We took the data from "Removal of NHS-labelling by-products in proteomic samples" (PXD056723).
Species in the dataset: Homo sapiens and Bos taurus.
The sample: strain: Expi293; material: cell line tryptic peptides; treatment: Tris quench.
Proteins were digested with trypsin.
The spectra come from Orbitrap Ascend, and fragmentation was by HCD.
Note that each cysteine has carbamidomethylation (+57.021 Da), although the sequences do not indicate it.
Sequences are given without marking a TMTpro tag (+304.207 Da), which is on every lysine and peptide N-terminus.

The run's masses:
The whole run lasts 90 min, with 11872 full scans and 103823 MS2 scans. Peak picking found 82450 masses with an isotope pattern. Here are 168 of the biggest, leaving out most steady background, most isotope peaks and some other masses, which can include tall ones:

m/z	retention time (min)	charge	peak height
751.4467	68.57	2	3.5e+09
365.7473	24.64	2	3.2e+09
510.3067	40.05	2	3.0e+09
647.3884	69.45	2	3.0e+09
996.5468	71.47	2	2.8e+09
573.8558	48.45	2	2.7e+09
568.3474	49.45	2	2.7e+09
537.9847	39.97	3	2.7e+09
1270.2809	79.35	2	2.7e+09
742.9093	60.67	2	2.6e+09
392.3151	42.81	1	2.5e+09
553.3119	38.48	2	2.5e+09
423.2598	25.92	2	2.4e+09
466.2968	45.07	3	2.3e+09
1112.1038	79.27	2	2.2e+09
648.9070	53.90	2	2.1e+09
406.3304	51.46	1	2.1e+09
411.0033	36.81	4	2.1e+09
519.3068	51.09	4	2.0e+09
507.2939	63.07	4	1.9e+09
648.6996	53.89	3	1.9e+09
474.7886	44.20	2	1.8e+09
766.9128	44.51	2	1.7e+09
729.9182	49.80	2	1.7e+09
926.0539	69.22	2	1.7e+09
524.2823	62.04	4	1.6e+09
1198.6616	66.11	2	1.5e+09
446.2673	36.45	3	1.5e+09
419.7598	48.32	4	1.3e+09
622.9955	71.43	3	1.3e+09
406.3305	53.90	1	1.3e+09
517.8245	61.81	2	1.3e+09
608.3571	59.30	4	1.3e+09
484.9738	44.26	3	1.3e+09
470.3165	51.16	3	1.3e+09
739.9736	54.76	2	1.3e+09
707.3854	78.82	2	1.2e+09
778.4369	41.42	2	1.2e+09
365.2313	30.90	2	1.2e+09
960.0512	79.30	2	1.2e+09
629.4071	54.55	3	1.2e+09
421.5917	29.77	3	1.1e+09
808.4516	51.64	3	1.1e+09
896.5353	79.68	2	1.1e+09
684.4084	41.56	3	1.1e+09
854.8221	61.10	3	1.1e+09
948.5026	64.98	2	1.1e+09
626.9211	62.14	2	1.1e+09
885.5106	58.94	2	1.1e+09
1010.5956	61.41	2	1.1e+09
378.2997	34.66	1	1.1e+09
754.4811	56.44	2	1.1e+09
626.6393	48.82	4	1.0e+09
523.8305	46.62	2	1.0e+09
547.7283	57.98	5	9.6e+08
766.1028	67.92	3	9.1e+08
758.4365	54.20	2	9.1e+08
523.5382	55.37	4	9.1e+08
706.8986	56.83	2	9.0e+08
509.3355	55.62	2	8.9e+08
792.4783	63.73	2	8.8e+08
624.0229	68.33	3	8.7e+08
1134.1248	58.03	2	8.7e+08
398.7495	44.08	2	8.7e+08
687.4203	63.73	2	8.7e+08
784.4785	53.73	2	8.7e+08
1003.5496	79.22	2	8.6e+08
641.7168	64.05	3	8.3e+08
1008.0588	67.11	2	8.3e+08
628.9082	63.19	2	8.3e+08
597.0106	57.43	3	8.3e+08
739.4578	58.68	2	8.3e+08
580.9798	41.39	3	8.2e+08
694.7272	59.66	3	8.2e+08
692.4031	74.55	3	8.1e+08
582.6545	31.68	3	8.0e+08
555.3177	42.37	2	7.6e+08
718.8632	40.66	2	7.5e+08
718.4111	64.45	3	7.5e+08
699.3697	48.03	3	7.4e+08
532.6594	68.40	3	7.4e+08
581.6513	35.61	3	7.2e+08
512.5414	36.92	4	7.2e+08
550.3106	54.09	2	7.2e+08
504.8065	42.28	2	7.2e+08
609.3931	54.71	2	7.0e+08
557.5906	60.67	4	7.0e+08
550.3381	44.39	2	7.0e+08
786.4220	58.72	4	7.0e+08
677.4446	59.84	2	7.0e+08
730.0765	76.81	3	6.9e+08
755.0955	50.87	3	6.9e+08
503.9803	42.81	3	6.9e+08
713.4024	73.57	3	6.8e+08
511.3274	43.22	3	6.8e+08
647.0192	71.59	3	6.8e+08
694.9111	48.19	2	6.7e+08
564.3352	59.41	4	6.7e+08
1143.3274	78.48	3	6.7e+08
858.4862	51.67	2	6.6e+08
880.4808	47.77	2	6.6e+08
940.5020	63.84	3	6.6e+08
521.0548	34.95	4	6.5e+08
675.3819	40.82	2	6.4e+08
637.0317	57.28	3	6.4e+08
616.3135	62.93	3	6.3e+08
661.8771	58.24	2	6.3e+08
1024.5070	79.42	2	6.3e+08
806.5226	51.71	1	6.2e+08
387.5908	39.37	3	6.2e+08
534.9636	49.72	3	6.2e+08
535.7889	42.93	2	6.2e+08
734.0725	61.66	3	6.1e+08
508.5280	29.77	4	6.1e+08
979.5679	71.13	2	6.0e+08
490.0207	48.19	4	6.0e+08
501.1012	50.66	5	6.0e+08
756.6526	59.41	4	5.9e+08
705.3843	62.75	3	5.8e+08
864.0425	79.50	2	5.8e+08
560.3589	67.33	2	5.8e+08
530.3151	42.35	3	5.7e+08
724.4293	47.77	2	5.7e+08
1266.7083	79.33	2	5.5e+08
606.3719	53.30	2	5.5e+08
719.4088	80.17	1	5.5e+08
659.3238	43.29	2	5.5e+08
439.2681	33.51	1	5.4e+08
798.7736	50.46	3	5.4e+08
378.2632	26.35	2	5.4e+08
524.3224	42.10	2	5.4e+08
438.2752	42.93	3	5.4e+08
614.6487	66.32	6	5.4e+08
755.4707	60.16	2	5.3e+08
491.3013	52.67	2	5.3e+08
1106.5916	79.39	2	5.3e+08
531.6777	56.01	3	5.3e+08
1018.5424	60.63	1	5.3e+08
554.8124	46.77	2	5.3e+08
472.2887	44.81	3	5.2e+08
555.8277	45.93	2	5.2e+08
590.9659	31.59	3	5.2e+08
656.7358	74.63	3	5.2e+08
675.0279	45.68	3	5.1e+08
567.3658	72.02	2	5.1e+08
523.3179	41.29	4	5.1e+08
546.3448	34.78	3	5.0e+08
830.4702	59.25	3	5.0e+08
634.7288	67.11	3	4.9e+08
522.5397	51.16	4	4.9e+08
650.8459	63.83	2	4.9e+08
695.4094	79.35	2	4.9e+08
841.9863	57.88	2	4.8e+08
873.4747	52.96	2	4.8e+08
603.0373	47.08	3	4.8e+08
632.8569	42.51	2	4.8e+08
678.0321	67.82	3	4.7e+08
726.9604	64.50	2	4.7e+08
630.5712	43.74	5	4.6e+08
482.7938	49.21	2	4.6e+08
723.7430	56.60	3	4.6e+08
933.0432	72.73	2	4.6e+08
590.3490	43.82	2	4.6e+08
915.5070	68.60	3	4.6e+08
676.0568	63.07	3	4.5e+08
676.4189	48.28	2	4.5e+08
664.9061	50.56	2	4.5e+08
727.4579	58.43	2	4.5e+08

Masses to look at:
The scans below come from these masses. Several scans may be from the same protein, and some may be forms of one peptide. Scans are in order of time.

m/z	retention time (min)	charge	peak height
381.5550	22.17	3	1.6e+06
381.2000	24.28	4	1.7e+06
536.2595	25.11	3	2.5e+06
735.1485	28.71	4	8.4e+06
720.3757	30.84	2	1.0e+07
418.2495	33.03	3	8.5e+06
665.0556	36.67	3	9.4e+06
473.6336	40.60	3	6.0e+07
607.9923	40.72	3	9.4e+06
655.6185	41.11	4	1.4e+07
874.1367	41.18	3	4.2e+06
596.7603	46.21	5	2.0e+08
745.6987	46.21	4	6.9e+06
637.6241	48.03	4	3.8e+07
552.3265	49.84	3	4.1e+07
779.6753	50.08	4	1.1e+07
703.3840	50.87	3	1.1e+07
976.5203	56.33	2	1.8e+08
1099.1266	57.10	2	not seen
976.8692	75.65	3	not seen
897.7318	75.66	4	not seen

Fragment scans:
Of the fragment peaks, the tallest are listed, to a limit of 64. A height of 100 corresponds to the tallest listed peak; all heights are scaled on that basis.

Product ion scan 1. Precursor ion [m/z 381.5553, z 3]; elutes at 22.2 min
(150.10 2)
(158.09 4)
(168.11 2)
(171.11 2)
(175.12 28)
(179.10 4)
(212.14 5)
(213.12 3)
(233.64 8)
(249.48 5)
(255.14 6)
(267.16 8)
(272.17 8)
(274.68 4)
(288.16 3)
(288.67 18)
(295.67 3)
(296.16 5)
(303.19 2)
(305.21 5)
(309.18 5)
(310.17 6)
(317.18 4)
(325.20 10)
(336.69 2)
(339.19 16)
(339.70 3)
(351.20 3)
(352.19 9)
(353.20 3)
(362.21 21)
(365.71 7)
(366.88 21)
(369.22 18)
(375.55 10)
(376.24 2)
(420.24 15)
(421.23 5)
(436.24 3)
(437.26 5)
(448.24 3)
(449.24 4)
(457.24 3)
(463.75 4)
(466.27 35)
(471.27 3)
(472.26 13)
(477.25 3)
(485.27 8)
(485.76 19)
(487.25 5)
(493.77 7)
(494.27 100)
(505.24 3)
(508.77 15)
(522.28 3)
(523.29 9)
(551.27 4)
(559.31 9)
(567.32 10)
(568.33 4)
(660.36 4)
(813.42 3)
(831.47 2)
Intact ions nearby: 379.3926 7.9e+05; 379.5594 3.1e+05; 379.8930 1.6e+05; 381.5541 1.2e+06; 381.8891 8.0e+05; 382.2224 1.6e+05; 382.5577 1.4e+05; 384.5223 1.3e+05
Peaks accounted for:
- y1-NH3, 158.09
- y1, 175.12
- y4^2+, 233.64
- y2-NH3, 255.14
- y2, 272.17
- b2^2+, 288.67
- intact tag, 305.21
- b3^2+, 339.19
- y3-NH3, 352.19
- y6-H2O^2+, 353.20
- y6^2+, 362.21
- y3, 369.22
- precursor-H2O^3+, 375.55
- b1, 420.24
- b5^2+, 436.24
- y4-NH3, 449.24
- y4, 466.27
- b2-NH3, 559.31
- y5, 567.32
- b3-NH3, 660.36
Proposed sequence: DRTPPPR
Probability: 99%
Alternatives: -

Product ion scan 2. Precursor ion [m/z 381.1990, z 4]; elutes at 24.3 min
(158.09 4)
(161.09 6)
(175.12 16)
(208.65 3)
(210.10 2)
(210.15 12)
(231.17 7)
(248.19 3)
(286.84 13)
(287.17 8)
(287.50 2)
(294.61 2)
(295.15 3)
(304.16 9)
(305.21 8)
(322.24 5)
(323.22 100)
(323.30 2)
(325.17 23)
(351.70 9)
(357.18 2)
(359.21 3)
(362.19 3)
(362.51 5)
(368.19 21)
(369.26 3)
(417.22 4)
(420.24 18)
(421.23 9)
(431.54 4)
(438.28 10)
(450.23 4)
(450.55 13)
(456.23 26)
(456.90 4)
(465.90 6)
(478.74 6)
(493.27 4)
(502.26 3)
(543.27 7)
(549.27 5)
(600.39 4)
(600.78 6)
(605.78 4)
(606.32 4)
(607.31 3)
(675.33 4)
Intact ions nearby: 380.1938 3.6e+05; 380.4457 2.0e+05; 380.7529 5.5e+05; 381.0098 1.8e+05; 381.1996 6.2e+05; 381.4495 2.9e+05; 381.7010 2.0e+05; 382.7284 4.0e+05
Peaks accounted for:
- y1-NH3, 158.09
- y1, 175.12
- y6^3+, 286.84
- y4^2+, 295.15
- y2, 304.16
- intact tag, 305.21
- y7^3+, 325.17
- y5^2+, 351.70
- y8^3+, 368.19
- b1, 420.24
- y6-NH3^2+, 421.23
- y7-NH3^2+, 478.74
- y8-NH3^2+, 543.27
- b2, 549.27
Proposed sequence: DEDRLREER
Probability: 99%
Alternatives: -

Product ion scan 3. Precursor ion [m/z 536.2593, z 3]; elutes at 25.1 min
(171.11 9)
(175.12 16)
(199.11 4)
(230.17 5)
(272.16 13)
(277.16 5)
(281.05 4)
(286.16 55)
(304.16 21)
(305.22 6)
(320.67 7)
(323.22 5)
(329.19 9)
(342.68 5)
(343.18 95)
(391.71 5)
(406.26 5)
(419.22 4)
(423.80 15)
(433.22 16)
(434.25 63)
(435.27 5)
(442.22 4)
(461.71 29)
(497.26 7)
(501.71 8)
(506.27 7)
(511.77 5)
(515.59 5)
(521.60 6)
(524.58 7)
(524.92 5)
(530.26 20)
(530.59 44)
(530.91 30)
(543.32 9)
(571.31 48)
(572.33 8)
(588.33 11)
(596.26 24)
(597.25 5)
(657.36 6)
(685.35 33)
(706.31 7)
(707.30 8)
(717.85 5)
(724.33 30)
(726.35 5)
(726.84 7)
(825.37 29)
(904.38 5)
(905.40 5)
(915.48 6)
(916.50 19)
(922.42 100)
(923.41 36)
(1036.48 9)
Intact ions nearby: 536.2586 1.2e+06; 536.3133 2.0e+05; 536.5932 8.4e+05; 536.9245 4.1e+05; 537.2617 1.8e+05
Peaks accounted for:
- int(PT-CO), 171.11
- y1, 175.12
- int(PT), 199.11
- b2-H2O^2+, 277.16
- b2^2+, 286.16
- y2, 304.16
- b3^2+, 343.18
- b4^2+, 391.71
- a1, 406.26
- b5-H2O^2+, 433.22
- b1, 434.25
- b5^2+, 442.22
- y7^2+, 461.71
- b6-H2O^2+, 497.26
- b6^2+, 506.27
- precursor-H2O^3+, 530.26
- precursor-NH3^3+, 530.59
- a2, 543.32
- b2, 571.31
- y4, 596.26
- a3, 657.36
- b3, 685.35
- y5-H2O, 706.31
- y5-NH3, 707.30
- y5, 724.33
- y6, 825.37
- y7-NH3, 905.40
- y7, 922.42
- y8, 1036.48
Proposed sequence: EHNPTQYEER
Probability: 99%
Alternatives: -

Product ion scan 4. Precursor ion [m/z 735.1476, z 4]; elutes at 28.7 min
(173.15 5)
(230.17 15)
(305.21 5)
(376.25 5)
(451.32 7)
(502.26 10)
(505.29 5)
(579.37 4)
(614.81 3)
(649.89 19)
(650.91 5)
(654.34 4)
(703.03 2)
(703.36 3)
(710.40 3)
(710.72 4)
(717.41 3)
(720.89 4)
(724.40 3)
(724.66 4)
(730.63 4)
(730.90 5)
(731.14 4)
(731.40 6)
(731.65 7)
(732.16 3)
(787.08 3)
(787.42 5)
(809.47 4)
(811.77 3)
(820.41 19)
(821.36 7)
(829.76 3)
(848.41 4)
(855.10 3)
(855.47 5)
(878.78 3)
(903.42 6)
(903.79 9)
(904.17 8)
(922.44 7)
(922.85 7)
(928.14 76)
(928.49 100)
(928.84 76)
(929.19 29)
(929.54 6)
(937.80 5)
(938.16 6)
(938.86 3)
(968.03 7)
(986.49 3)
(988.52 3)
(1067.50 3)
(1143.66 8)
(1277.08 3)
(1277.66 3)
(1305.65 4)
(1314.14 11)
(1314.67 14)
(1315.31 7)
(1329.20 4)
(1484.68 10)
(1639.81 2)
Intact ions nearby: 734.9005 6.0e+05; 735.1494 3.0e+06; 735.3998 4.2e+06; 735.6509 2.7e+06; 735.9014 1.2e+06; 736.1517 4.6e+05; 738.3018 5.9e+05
Peaks accounted for:
- intact tag, 305.21
- b1, 376.25
- y1, 451.32
- b9^2+, 502.26
- b2, 505.29
- y2, 579.37
- b12^2+, 614.81
- y6^2+, 649.89
- b13-H2O^2+, 654.34
- precursor-NH3^4+, 730.90
- b21^3+, 787.08
- b21^3+ iso1, 787.42
- y4, 809.47
- y21^3+, 811.77
- b17^2+, 820.41
- b22^3+, 829.76
- y11^2+, 855.47
- y14^2+, 968.03
- b9-NH3, 986.49
- b17, 1639.81
Proposed sequence: AEGGGGGGRPGAPAAGDGKTEQK
Probability: 90%
Alternatives: -

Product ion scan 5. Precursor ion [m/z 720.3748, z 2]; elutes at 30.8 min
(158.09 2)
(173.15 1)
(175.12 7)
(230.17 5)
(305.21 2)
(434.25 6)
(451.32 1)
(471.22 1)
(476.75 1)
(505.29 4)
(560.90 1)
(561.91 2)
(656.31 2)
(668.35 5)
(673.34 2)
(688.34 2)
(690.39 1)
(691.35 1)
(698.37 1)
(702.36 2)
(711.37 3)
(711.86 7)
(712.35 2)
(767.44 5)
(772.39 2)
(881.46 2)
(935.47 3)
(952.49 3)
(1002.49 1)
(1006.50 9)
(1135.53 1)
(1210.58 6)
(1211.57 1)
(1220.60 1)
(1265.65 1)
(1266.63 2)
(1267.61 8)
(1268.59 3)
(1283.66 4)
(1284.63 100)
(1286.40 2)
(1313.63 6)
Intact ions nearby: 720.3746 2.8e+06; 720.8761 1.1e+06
Peaks accounted for:
- y1-NH3, 158.09
- y1, 175.12
- intact tag, 305.21
- b1, 434.25
- y4-NH3, 471.22
- b2, 505.29
- y6-NH3, 656.31
- b3, 668.35
- y6, 673.34
- precursor-H2O^2+, 711.37
- precursor-NH3^2+, 711.86
- b4, 767.44
- y7, 772.39
- b5, 881.46
- y8, 935.47
- b6, 952.49
- y9, 1006.50
- b9, 1265.65
Proposed sequence: EAYVNANQAR
Probability: 99%
Alternatives: -

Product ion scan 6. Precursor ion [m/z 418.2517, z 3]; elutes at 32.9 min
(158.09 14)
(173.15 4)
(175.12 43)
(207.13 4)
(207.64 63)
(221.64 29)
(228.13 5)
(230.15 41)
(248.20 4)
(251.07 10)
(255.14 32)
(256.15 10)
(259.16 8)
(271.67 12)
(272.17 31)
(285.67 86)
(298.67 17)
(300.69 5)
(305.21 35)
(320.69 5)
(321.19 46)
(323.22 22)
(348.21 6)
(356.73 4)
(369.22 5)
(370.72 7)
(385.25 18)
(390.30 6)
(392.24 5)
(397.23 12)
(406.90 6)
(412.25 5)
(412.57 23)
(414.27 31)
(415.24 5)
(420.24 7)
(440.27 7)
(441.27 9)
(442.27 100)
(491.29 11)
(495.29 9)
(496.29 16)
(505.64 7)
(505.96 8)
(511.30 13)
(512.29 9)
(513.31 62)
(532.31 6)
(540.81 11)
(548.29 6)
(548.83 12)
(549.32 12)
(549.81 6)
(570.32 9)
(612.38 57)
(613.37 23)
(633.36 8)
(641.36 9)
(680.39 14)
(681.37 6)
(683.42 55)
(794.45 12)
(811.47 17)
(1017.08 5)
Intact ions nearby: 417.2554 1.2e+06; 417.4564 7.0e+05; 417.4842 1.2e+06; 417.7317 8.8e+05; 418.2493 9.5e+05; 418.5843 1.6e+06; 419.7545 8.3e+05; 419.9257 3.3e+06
Peaks accounted for:
- y1-NH3, 158.09
- y1, 175.12
- b1^2+, 221.64
- int(VQ), 228.13
- y2-NH3, 255.14
- y2, 272.17
- b2^2+, 285.67
- intact tag, 305.21
- b3^2+, 321.19
- b4^2+, 370.72
- y3, 385.25
- precursor-H2O^3+, 412.25
- precursor-NH3^3+, 412.57
- a1, 414.27
- b1, 442.27
- b6^2+, 491.29
- y4-NH3, 496.29
- y4, 513.31
- y5, 612.38
- a3, 613.37
- b3, 641.36
- y6, 683.42
- y7-NH3, 794.45
- y7, 811.47
Proposed sequence: HQAVQLPR
Probability: 99%
Alternatives: -

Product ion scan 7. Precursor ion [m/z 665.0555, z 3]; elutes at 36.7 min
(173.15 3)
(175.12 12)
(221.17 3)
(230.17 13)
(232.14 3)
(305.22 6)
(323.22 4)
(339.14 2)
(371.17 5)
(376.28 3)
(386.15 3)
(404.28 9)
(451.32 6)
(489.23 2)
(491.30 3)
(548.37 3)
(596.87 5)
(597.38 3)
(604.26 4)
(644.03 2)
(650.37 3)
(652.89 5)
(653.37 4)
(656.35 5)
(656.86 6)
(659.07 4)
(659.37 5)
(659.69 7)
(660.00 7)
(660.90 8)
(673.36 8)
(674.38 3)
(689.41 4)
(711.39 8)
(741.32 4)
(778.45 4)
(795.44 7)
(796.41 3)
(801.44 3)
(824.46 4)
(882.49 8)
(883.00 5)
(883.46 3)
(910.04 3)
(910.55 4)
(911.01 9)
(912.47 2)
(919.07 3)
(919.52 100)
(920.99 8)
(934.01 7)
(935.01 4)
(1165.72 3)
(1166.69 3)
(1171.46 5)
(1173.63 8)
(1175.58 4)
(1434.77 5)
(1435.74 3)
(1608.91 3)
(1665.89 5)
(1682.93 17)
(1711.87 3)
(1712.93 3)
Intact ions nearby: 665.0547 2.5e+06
Peaks accounted for:
- y1, 175.12
- intact tag, 305.22
- b1, 404.28
- y9^2+, 652.89
- y6-NH3, 656.35
- precursor-H2O^3+, 659.07
- precursor-NH3^3+, 659.37
- b7^2+, 660.90
- y6, 673.36
- b4, 689.41
- y12^2+, 795.44
- y7, 801.44
- b12^2+, 910.04
- b12^2+ iso1, 910.55
Proposed sequence: VGVEAKQP[+15.9949]NSAIR
Probability: 30%
Alternatives: -

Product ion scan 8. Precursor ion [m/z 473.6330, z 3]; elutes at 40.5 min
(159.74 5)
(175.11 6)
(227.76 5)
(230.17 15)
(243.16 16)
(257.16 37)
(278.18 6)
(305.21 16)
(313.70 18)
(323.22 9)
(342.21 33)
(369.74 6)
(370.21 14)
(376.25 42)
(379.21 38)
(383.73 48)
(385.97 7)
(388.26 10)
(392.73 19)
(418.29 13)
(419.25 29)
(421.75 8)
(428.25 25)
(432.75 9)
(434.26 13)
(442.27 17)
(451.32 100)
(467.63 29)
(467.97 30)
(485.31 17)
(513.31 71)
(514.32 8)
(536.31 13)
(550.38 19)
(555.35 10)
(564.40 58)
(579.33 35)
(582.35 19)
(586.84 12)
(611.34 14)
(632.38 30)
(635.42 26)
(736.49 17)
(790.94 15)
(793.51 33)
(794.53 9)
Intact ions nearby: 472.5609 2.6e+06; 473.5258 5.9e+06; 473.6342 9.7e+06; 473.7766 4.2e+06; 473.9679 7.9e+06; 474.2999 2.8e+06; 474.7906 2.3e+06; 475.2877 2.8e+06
Peaks accounted for:
- b2^2+, 257.16
- intact tag, 305.21
- b3^2+, 313.70
- b4^2+, 342.21
- b1, 376.25
- b5-H2O^2+, 383.73
- b5^2+, 392.73
- b6-H2O^2+, 419.25
- b6^2+, 428.25
- y1, 451.32
- precursor-H2O^3+, 467.63
- precursor-NH3^3+, 467.97
- a2, 485.31
- b2, 513.31
- y2, 564.40
- y4, 736.49
- y5, 793.51
Proposed sequence: AHLGTALK
Probability: 99%
Alternatives: -

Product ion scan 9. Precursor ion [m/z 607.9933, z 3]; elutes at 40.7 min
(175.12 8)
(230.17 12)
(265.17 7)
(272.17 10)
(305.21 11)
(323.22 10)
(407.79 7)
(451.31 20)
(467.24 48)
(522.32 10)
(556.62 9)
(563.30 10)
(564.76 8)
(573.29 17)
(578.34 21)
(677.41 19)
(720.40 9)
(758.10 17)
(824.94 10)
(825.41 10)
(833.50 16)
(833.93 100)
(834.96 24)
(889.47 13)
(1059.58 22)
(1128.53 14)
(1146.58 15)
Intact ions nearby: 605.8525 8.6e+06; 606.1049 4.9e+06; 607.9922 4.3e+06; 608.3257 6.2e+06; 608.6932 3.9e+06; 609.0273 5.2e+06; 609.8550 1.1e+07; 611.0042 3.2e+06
Peaks accounted for:
- y1, 175.12
- y4^2+, 265.17
- y2, 272.17
- intact tag, 305.21
- y7^2+, 467.24
- y9^2+, 573.29
- b3, 578.34
- b4, 677.41
- y9-NH3, 1128.53
Proposed sequence: ATTVPDFQETRPR
Probability: 99%
Alternatives: -

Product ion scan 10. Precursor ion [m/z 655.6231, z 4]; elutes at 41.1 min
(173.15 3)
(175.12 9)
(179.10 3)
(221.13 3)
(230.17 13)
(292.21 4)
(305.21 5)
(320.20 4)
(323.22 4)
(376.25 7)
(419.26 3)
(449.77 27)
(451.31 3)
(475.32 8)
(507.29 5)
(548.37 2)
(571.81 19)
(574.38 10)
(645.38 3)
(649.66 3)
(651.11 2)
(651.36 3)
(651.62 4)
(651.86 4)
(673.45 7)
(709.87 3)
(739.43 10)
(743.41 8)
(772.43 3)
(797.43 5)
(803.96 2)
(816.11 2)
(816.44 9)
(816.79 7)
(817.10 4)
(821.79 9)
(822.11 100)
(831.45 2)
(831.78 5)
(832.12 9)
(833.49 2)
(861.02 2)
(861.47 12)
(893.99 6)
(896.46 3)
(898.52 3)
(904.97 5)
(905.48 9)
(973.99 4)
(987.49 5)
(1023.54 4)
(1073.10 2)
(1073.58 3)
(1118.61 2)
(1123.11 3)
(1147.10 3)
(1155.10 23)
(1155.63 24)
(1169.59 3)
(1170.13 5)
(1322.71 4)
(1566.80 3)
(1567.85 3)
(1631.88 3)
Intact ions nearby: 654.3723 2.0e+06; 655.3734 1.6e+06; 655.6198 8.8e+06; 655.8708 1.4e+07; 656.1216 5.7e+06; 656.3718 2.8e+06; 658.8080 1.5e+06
Peaks accounted for:
- y1, 175.12
- intact tag, 305.21
- b1, 376.25
- y4^2+, 449.77
- b2, 475.32
- y5^2+, 507.29
- y6^2+, 571.81
- b3, 574.38
- precursor-H2O^4+, 651.11
- precursor-NH3^4+, 651.36
- precursor-NH3^4+ iso1, 651.62
- b4, 673.45
- b8^2+, 739.43
- b9^2+, 803.96
- b5, 833.49
- b10^2+, 861.47
- y9^2+, 893.99
- y4, 898.52
- y10^2+, 973.99
- y11^2+, 1023.54
Proposed sequence: AVVVCPKDEDYKQR
Probability: 90%
Alternatives: -

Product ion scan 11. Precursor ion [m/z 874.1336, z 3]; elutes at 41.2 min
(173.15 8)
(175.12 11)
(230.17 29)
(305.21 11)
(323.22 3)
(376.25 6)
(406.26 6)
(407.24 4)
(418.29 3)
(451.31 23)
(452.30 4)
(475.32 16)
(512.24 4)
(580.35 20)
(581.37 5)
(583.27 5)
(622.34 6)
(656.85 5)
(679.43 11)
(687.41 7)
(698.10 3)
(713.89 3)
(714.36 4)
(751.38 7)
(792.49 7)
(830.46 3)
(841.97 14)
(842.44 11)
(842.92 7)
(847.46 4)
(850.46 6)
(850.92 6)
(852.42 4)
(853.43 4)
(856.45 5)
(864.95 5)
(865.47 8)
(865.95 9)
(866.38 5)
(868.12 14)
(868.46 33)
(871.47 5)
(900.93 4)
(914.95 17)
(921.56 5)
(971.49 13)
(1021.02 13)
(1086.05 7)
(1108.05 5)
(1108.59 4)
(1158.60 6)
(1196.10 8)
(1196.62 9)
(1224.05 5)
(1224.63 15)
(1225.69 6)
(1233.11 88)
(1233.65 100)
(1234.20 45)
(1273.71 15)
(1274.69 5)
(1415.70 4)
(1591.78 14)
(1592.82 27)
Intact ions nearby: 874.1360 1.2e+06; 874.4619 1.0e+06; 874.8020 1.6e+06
Peaks accounted for:
- intact tag, 305.21
- b1, 406.26
- y1, 451.31
- y2, 580.35
- b3, 622.34
- y3, 679.43
- b7^2+, 713.89
- b4, 751.38
- precursor-NH3^3+, 868.46
- b11^2+, 914.95
- y5, 921.56
- b12^2+, 971.49
- b13^2+, 1021.02
Proposed sequence: TSEEEKNGSEELVEK
Probability: 99%
Alternatives: -

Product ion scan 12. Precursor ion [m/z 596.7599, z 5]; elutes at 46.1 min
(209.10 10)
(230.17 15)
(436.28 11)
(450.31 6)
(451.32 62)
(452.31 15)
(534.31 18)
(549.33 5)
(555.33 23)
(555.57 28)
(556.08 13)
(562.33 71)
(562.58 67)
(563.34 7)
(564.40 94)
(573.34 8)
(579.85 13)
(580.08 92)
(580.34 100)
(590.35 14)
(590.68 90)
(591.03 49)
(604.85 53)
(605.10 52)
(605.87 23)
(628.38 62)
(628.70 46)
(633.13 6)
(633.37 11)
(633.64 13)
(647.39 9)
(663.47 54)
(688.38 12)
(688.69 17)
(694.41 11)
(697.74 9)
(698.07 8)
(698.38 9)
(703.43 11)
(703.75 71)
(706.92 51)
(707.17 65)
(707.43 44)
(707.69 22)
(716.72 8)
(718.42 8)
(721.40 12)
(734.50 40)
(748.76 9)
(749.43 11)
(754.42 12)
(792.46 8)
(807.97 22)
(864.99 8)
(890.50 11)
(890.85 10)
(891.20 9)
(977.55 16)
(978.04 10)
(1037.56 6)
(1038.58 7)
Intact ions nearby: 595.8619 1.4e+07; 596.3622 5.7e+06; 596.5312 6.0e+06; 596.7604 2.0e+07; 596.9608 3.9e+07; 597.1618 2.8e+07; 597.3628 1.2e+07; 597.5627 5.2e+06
Peaks accounted for:
- y5^2+, 436.28
- y1, 451.32
- y7^2+, 549.33
- y2, 564.40
- b8^3+, 590.68
- y8^2+, 605.87
- b9^3+, 628.38
- y3, 663.47
- b11^3+, 703.75
- y4, 734.50
- b12^3+, 749.43
Proposed sequence: KAEVEGKDLPEHAVLK
Probability: 90%
Alternatives: -

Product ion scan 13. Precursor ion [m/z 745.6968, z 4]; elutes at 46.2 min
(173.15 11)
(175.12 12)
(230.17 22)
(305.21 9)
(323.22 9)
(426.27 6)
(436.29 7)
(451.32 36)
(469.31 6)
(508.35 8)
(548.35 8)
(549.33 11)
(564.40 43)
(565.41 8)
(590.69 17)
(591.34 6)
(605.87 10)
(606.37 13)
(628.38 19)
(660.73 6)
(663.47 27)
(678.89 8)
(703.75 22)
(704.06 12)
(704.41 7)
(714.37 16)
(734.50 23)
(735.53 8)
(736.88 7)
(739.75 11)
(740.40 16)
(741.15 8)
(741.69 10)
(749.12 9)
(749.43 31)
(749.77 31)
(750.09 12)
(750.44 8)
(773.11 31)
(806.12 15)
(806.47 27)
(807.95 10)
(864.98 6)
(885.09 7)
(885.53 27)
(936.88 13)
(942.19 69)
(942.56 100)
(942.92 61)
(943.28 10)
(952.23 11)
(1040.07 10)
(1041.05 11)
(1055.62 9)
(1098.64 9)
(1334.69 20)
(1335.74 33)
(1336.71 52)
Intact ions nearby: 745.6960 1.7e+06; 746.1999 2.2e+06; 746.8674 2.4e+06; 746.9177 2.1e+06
Same neutral mass as scan 12, at another charge and at about the same time. Shared peaks include that scan's b12^3+, y1, y2, y3, y4, y5^2+, y7^2+ and y8^2+.
Peaks accounted for:
- intact tag, 305.21
- y5^2+, 436.29
- y1, 451.32
- b3^2+, 469.31
- y7^2+, 549.33
- y2, 564.40
- b8^3+, 590.69
- y8^2+, 605.87
- y8^2+ iso1, 606.37
- b9^3+, 628.38
- b10^3+, 660.73
- y3, 663.47
- b11^3+, 703.75
- y4, 734.50
- b12^3+, 749.43
- b13^3+, 773.11
- b14^3+, 806.12
- b8^2+, 885.53
Proposed sequence: KAEVEGKDLPEHAVLK
Probability: 99%
Alternatives: -

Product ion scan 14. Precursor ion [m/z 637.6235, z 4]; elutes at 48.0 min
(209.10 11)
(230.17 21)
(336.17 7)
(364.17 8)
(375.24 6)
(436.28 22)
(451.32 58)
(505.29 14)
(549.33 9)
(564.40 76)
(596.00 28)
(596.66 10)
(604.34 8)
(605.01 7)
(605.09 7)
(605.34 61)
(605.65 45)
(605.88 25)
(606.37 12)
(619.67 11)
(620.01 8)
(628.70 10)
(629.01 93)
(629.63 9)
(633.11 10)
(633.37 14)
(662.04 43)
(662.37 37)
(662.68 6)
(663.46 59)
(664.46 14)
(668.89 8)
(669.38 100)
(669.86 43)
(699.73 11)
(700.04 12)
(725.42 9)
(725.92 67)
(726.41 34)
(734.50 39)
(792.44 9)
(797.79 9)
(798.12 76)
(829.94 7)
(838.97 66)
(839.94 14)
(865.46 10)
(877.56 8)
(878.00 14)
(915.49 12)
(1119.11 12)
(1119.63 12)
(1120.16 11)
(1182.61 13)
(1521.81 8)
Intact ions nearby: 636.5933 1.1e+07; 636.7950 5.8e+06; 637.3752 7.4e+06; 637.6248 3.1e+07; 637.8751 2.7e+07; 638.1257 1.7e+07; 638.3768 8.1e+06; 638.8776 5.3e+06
Against scan 13, the neutral mass is about 432.29 Da lighter. Shared peaks include scan 13's y1, y2, y3, y4, y5^2+, y7^2+ and y8^2+. Moved by the same mass, divided by the ion's charge: scan 13's b8^2+ to 669.38 (b7^2+ here), b12^3+ to 605.34 (b11^3+ here), b13^3+ to 629.01 (b12^3+ here).
Peaks accounted for:
- int(HA), 209.10
- y5^2+, 436.28
- y1, 451.32
- b2, 505.29
- y7^2+, 549.33
- y2, 564.40
- b11^3+, 605.34
- y8^2+, 605.88
- b12^3+, 629.01
- precursor-H2O^4+, 633.11
- precursor-NH3^4+, 633.37
- b13^3+, 662.04
- y3, 663.46
- b7^2+, 669.38
- b14^3+, 699.73
- b8^2+, 725.92
- y4, 734.50
- b10^2+, 838.97
Proposed sequence: AEVEGKDLPEHAVLK
Probability: 99%
Alternatives: -

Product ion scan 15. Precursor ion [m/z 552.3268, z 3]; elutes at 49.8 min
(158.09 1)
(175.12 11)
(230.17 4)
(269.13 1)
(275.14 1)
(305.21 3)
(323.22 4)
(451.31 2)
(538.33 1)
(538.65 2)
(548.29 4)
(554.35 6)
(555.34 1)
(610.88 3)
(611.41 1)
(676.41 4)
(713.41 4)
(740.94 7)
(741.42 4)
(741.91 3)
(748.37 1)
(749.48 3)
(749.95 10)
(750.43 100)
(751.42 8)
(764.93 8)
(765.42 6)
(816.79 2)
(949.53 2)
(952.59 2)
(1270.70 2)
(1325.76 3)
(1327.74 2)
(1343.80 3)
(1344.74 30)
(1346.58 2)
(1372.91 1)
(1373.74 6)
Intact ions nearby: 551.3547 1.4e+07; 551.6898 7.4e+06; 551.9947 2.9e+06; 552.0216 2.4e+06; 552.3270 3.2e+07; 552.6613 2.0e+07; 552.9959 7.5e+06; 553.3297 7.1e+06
Peaks accounted for:
- y1-NH3, 158.09
- y1, 175.12
- y4, 548.29
- b5^2+, 554.35
- b6^2+, 610.88
- b7^2+, 676.41
- b8^2+, 740.94
- y6, 748.37
Proposed sequence: GLKAELMER
Probability: 90%
Alternatives: -

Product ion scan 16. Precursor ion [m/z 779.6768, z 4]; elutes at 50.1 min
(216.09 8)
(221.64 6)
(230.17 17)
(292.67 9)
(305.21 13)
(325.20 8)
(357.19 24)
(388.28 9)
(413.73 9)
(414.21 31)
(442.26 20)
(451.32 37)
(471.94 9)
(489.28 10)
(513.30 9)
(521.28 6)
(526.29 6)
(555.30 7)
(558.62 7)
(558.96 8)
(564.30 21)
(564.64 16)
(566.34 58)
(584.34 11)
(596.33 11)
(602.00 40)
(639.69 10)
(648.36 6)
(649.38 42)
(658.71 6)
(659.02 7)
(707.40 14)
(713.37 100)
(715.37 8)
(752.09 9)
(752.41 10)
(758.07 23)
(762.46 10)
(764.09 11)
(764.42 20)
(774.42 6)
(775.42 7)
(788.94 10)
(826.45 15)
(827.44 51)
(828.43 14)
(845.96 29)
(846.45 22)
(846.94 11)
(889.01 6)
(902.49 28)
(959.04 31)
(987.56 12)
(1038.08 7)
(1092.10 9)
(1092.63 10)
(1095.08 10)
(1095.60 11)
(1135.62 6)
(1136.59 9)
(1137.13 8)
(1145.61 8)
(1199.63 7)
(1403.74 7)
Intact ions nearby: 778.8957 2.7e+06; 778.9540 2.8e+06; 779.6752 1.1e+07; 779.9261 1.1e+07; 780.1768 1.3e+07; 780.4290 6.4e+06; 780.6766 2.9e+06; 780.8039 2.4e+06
Peaks accounted for:
- int(TN), 216.09
- b1^2+, 221.64
- b3^2+, 292.67
- intact tag, 305.21
- y3^2+, 357.19
- y4^2+, 413.73
- b5^2+, 414.21
- b1, 442.26
- y1, 451.32
- b8^3+, 471.94
- b2, 513.30
- y6^2+, 521.28
- b9^3+, 526.29
- b10^3+, 564.30
- y2, 566.34
- b3, 584.34
- b11^3+, 602.00
- b12^3+, 639.69
- y3-CH4SO, 649.38
- b13^3+, 658.71
- b8^2+, 707.40
- y3, 713.37
- y4-CH4SO, 762.46
- b16^3+, 764.09
- b16^3+ iso1, 764.42
- precursor-NH3^4+, 775.42
- b9^2+, 788.94
- y4, 826.45
- b5, 827.44
- b10^2+, 845.96
- b11^2+, 902.49
- b12^2+, 959.04
- b13^2+, 987.56
- b14^2+, 1038.08
- b15^2+, 1095.08
- y8-CH4SO, 1135.62
- b16-H2O^2+, 1136.59
- b16-NH3^2+, 1137.13
- b16^2+, 1145.61
- y8, 1199.63
Proposed sequence: HAAENPGKYNILGTNTIM[+15.9949]DK
Probability: 99%
Alternatives: -

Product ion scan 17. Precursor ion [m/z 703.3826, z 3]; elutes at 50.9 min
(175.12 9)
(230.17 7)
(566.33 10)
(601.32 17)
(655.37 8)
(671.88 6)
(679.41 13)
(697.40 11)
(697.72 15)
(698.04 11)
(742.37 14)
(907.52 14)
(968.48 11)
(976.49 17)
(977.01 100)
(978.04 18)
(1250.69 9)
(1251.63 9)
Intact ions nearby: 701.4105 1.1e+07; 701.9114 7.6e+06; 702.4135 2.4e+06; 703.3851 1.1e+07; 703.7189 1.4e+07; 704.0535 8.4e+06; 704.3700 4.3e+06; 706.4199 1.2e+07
Peaks accounted for:
- y1, 175.12
- b2, 566.33
- y11^2+, 601.32
- y6-NH3, 655.37
- b3, 679.41
- precursor-NH3^3+, 697.72
- b5, 907.52
Proposed sequence: NFILDQTNVSAAAQRR
Probability: 90%
Alternatives: -

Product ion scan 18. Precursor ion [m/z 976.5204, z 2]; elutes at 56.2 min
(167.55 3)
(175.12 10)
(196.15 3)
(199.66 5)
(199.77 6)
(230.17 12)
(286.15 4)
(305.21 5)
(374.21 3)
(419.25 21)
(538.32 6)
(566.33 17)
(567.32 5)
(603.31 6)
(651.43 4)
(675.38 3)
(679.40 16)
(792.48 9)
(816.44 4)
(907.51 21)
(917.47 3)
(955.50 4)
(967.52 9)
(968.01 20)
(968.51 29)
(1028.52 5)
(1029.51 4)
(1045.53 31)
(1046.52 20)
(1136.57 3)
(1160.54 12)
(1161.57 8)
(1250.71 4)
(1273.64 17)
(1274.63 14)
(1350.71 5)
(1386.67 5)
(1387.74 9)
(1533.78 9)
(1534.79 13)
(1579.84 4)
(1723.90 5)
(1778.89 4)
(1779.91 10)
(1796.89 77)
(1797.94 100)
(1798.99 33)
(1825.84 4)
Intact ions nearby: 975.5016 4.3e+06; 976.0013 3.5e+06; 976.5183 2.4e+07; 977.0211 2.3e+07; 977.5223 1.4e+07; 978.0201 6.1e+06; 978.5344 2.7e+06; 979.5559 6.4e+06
Relative to scan 17, this peptide measures about 156.10 Da lighter. The peaks in common include scan 17's b2, b3, b5 and y1.
Peaks accounted for:
- y1, 175.12
- y2-NH3, 286.15
- intact tag, 305.21
- y3, 374.21
- b1, 419.25
- a2, 538.32
- b2, 566.33
- y6, 603.31
- a3, 651.43
- b3, 679.40
- b4, 792.48
- y8, 816.44
- b5, 907.51
- y9, 917.47
- precursor-H2O^2+, 967.52
- precursor-NH3^2+, 968.01
- precursor-NH3^2+ iso1, 968.51
- y10-NH3, 1028.52
- y10, 1045.53
- y11, 1160.54
- y12, 1273.64
- y14, 1533.78
- y14 iso1, 1534.79
Proposed sequence: NFILDQTNVSAAAQR
Probability: 99%
Alternatives: -

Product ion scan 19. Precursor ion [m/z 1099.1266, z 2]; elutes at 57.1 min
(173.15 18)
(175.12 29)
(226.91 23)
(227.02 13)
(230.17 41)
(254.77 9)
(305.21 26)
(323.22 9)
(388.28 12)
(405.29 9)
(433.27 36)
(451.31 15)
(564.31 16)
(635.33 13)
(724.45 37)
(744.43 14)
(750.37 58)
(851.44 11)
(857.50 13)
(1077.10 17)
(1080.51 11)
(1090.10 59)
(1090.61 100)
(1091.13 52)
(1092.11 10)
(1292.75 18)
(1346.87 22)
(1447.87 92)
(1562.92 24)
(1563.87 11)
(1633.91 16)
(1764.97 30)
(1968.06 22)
Peaks accounted for:
- y1, 175.12
- intact tag, 305.21
- a1, 405.29
- b1, 433.27
- b2, 564.31
- y10^2+, 724.45
- y6, 744.43
- b4, 750.37
- b5, 851.44
- precursor-NH3^2+, 1090.61
- y9, 1346.87
- y10, 1447.87
- y11, 1562.92
- y13, 1764.97
Proposed sequence: QMADTGKLNTLLQR
Probability: 99%
Alternatives: -

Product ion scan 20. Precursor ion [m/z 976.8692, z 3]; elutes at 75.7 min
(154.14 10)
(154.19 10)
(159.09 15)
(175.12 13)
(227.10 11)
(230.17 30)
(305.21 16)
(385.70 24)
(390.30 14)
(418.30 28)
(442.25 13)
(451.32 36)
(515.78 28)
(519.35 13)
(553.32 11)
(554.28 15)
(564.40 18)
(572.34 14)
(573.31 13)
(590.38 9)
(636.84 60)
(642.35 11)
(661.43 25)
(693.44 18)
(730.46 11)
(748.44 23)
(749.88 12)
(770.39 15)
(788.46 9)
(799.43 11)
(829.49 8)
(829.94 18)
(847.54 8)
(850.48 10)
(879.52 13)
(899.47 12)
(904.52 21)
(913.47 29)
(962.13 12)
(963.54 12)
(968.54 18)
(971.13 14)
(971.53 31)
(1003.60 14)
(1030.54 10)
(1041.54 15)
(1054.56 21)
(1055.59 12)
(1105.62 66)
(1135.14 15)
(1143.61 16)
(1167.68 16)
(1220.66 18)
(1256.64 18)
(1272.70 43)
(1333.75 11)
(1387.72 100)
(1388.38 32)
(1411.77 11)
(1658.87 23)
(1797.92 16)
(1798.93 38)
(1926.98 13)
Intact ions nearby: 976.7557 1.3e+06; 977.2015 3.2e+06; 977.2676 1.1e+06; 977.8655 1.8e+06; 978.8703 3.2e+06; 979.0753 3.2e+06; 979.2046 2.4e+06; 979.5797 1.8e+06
Peaks accounted for:
- W immonium, 159.09
- y1, 175.12
- intact tag, 305.21
- a1, 390.30
- b1, 418.30
- b2, 519.35
- b3, 590.38
- b4, 661.43
- b5, 748.44
- y13^2+, 899.47
- b8, 1003.60
- y16^2+, 1041.54
- y7, 1167.68
- y13, 1797.92
Proposed sequence: LTAASVGVQGSGWGWLGFNKER
Probability: 90%
Alternatives: -

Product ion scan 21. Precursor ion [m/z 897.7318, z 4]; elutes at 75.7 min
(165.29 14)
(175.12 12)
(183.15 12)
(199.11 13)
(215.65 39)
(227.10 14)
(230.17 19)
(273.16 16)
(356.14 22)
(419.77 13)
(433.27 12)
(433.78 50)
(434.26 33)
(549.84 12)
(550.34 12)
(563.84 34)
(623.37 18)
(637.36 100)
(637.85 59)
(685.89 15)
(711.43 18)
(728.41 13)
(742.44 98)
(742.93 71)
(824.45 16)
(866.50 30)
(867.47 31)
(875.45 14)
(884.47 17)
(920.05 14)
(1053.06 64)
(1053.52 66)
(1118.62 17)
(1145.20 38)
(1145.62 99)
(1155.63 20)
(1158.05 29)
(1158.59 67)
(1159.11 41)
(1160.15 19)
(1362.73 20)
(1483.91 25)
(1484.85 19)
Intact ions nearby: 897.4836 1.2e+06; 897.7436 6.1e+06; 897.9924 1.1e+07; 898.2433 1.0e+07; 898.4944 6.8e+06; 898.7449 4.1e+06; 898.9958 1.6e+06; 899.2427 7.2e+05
Peaks accounted for:
- y1, 175.12
- y3^2+, 215.65
- y4^2+, 273.16
- b2^2+, 433.78
- b1, 434.26
- b4^2+, 563.84
- b5^2+, 637.36
- b6^2+, 685.89
- b7^2+, 742.44
- y7-H2O, 866.50
- y7-NH3, 867.47
- y14^2+, 875.45
Proposed sequence: EKPYFPIPEEYTFIQNVPLEDRVR
Probability: 90%
Alternatives: -

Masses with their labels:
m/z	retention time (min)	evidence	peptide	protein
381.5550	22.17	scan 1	DRTPPPR	RPS26 (or a close relative)
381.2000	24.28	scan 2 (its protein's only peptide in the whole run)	DEDRLREER	EPN1 (rests on one peptide)
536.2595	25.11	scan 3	EHNPTQYEER	ILKAP
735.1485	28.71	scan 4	AEGGGGGGRPGAPAAGDGKTEQK	HNRNPU
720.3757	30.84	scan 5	EAYVNANQAR	MCMBP
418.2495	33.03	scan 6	HQAVQLPR	PTBP3
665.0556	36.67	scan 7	VGVEAKQP[+15.9949]NSAIR (only a guess)	RPS23, if the peptide is right
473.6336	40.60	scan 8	AHLGTALK	RPS23
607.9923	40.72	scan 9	ATTVPDFQETRPR	SH3GLB2
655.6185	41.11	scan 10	AVVVCPKDEDYKQR	HNRNPU
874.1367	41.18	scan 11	TSEEEKNGSEELVEK	ILKAP
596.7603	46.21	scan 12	KAEVEGKDLPEHAVLK	HNRNPU
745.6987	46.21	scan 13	KAEVEGKDLPEHAVLK	HNRNPU
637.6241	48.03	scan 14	AEVEGKDLPEHAVLK	HNRNPU
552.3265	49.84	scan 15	GLKAELMER	HNRNPU
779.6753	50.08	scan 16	HAAENPGKYNILGTNTIM[+15.9949]DK	HNRNPU
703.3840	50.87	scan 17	NFILDQTNVSAAAQRR	HNRNPU
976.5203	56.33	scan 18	NFILDQTNVSAAAQR	HNRNPU
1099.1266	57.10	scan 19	QMADTGKLNTLLQR	HNRNPU
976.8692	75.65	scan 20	LTAASVGVQGSGWGWLGFNKER	SOD2
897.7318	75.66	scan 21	EKPYFPIPEEYTFIQNVPLEDRVR	HNRNPU

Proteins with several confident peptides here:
- Scans 3 and 11: 2 peptides of Integrin-linked kinase-associated serine/threonine phosphatase 2C (ILKAP, Q9H0C8). These scans cover residues 81-95 and 259-268 of its 392 residues.
- Scans 4, 10, 12, 13, 14, 15, 16, 17, 18, 19 and 21: 10 peptides of Heterogeneous nuclear ribonucleoprotein U (HNRNPU, Q00839). These scans cover residues 29-37, 216-238, 463-486, 517-536, 545-558, 576-591, 603-616 and 620-635 of its 825 residues.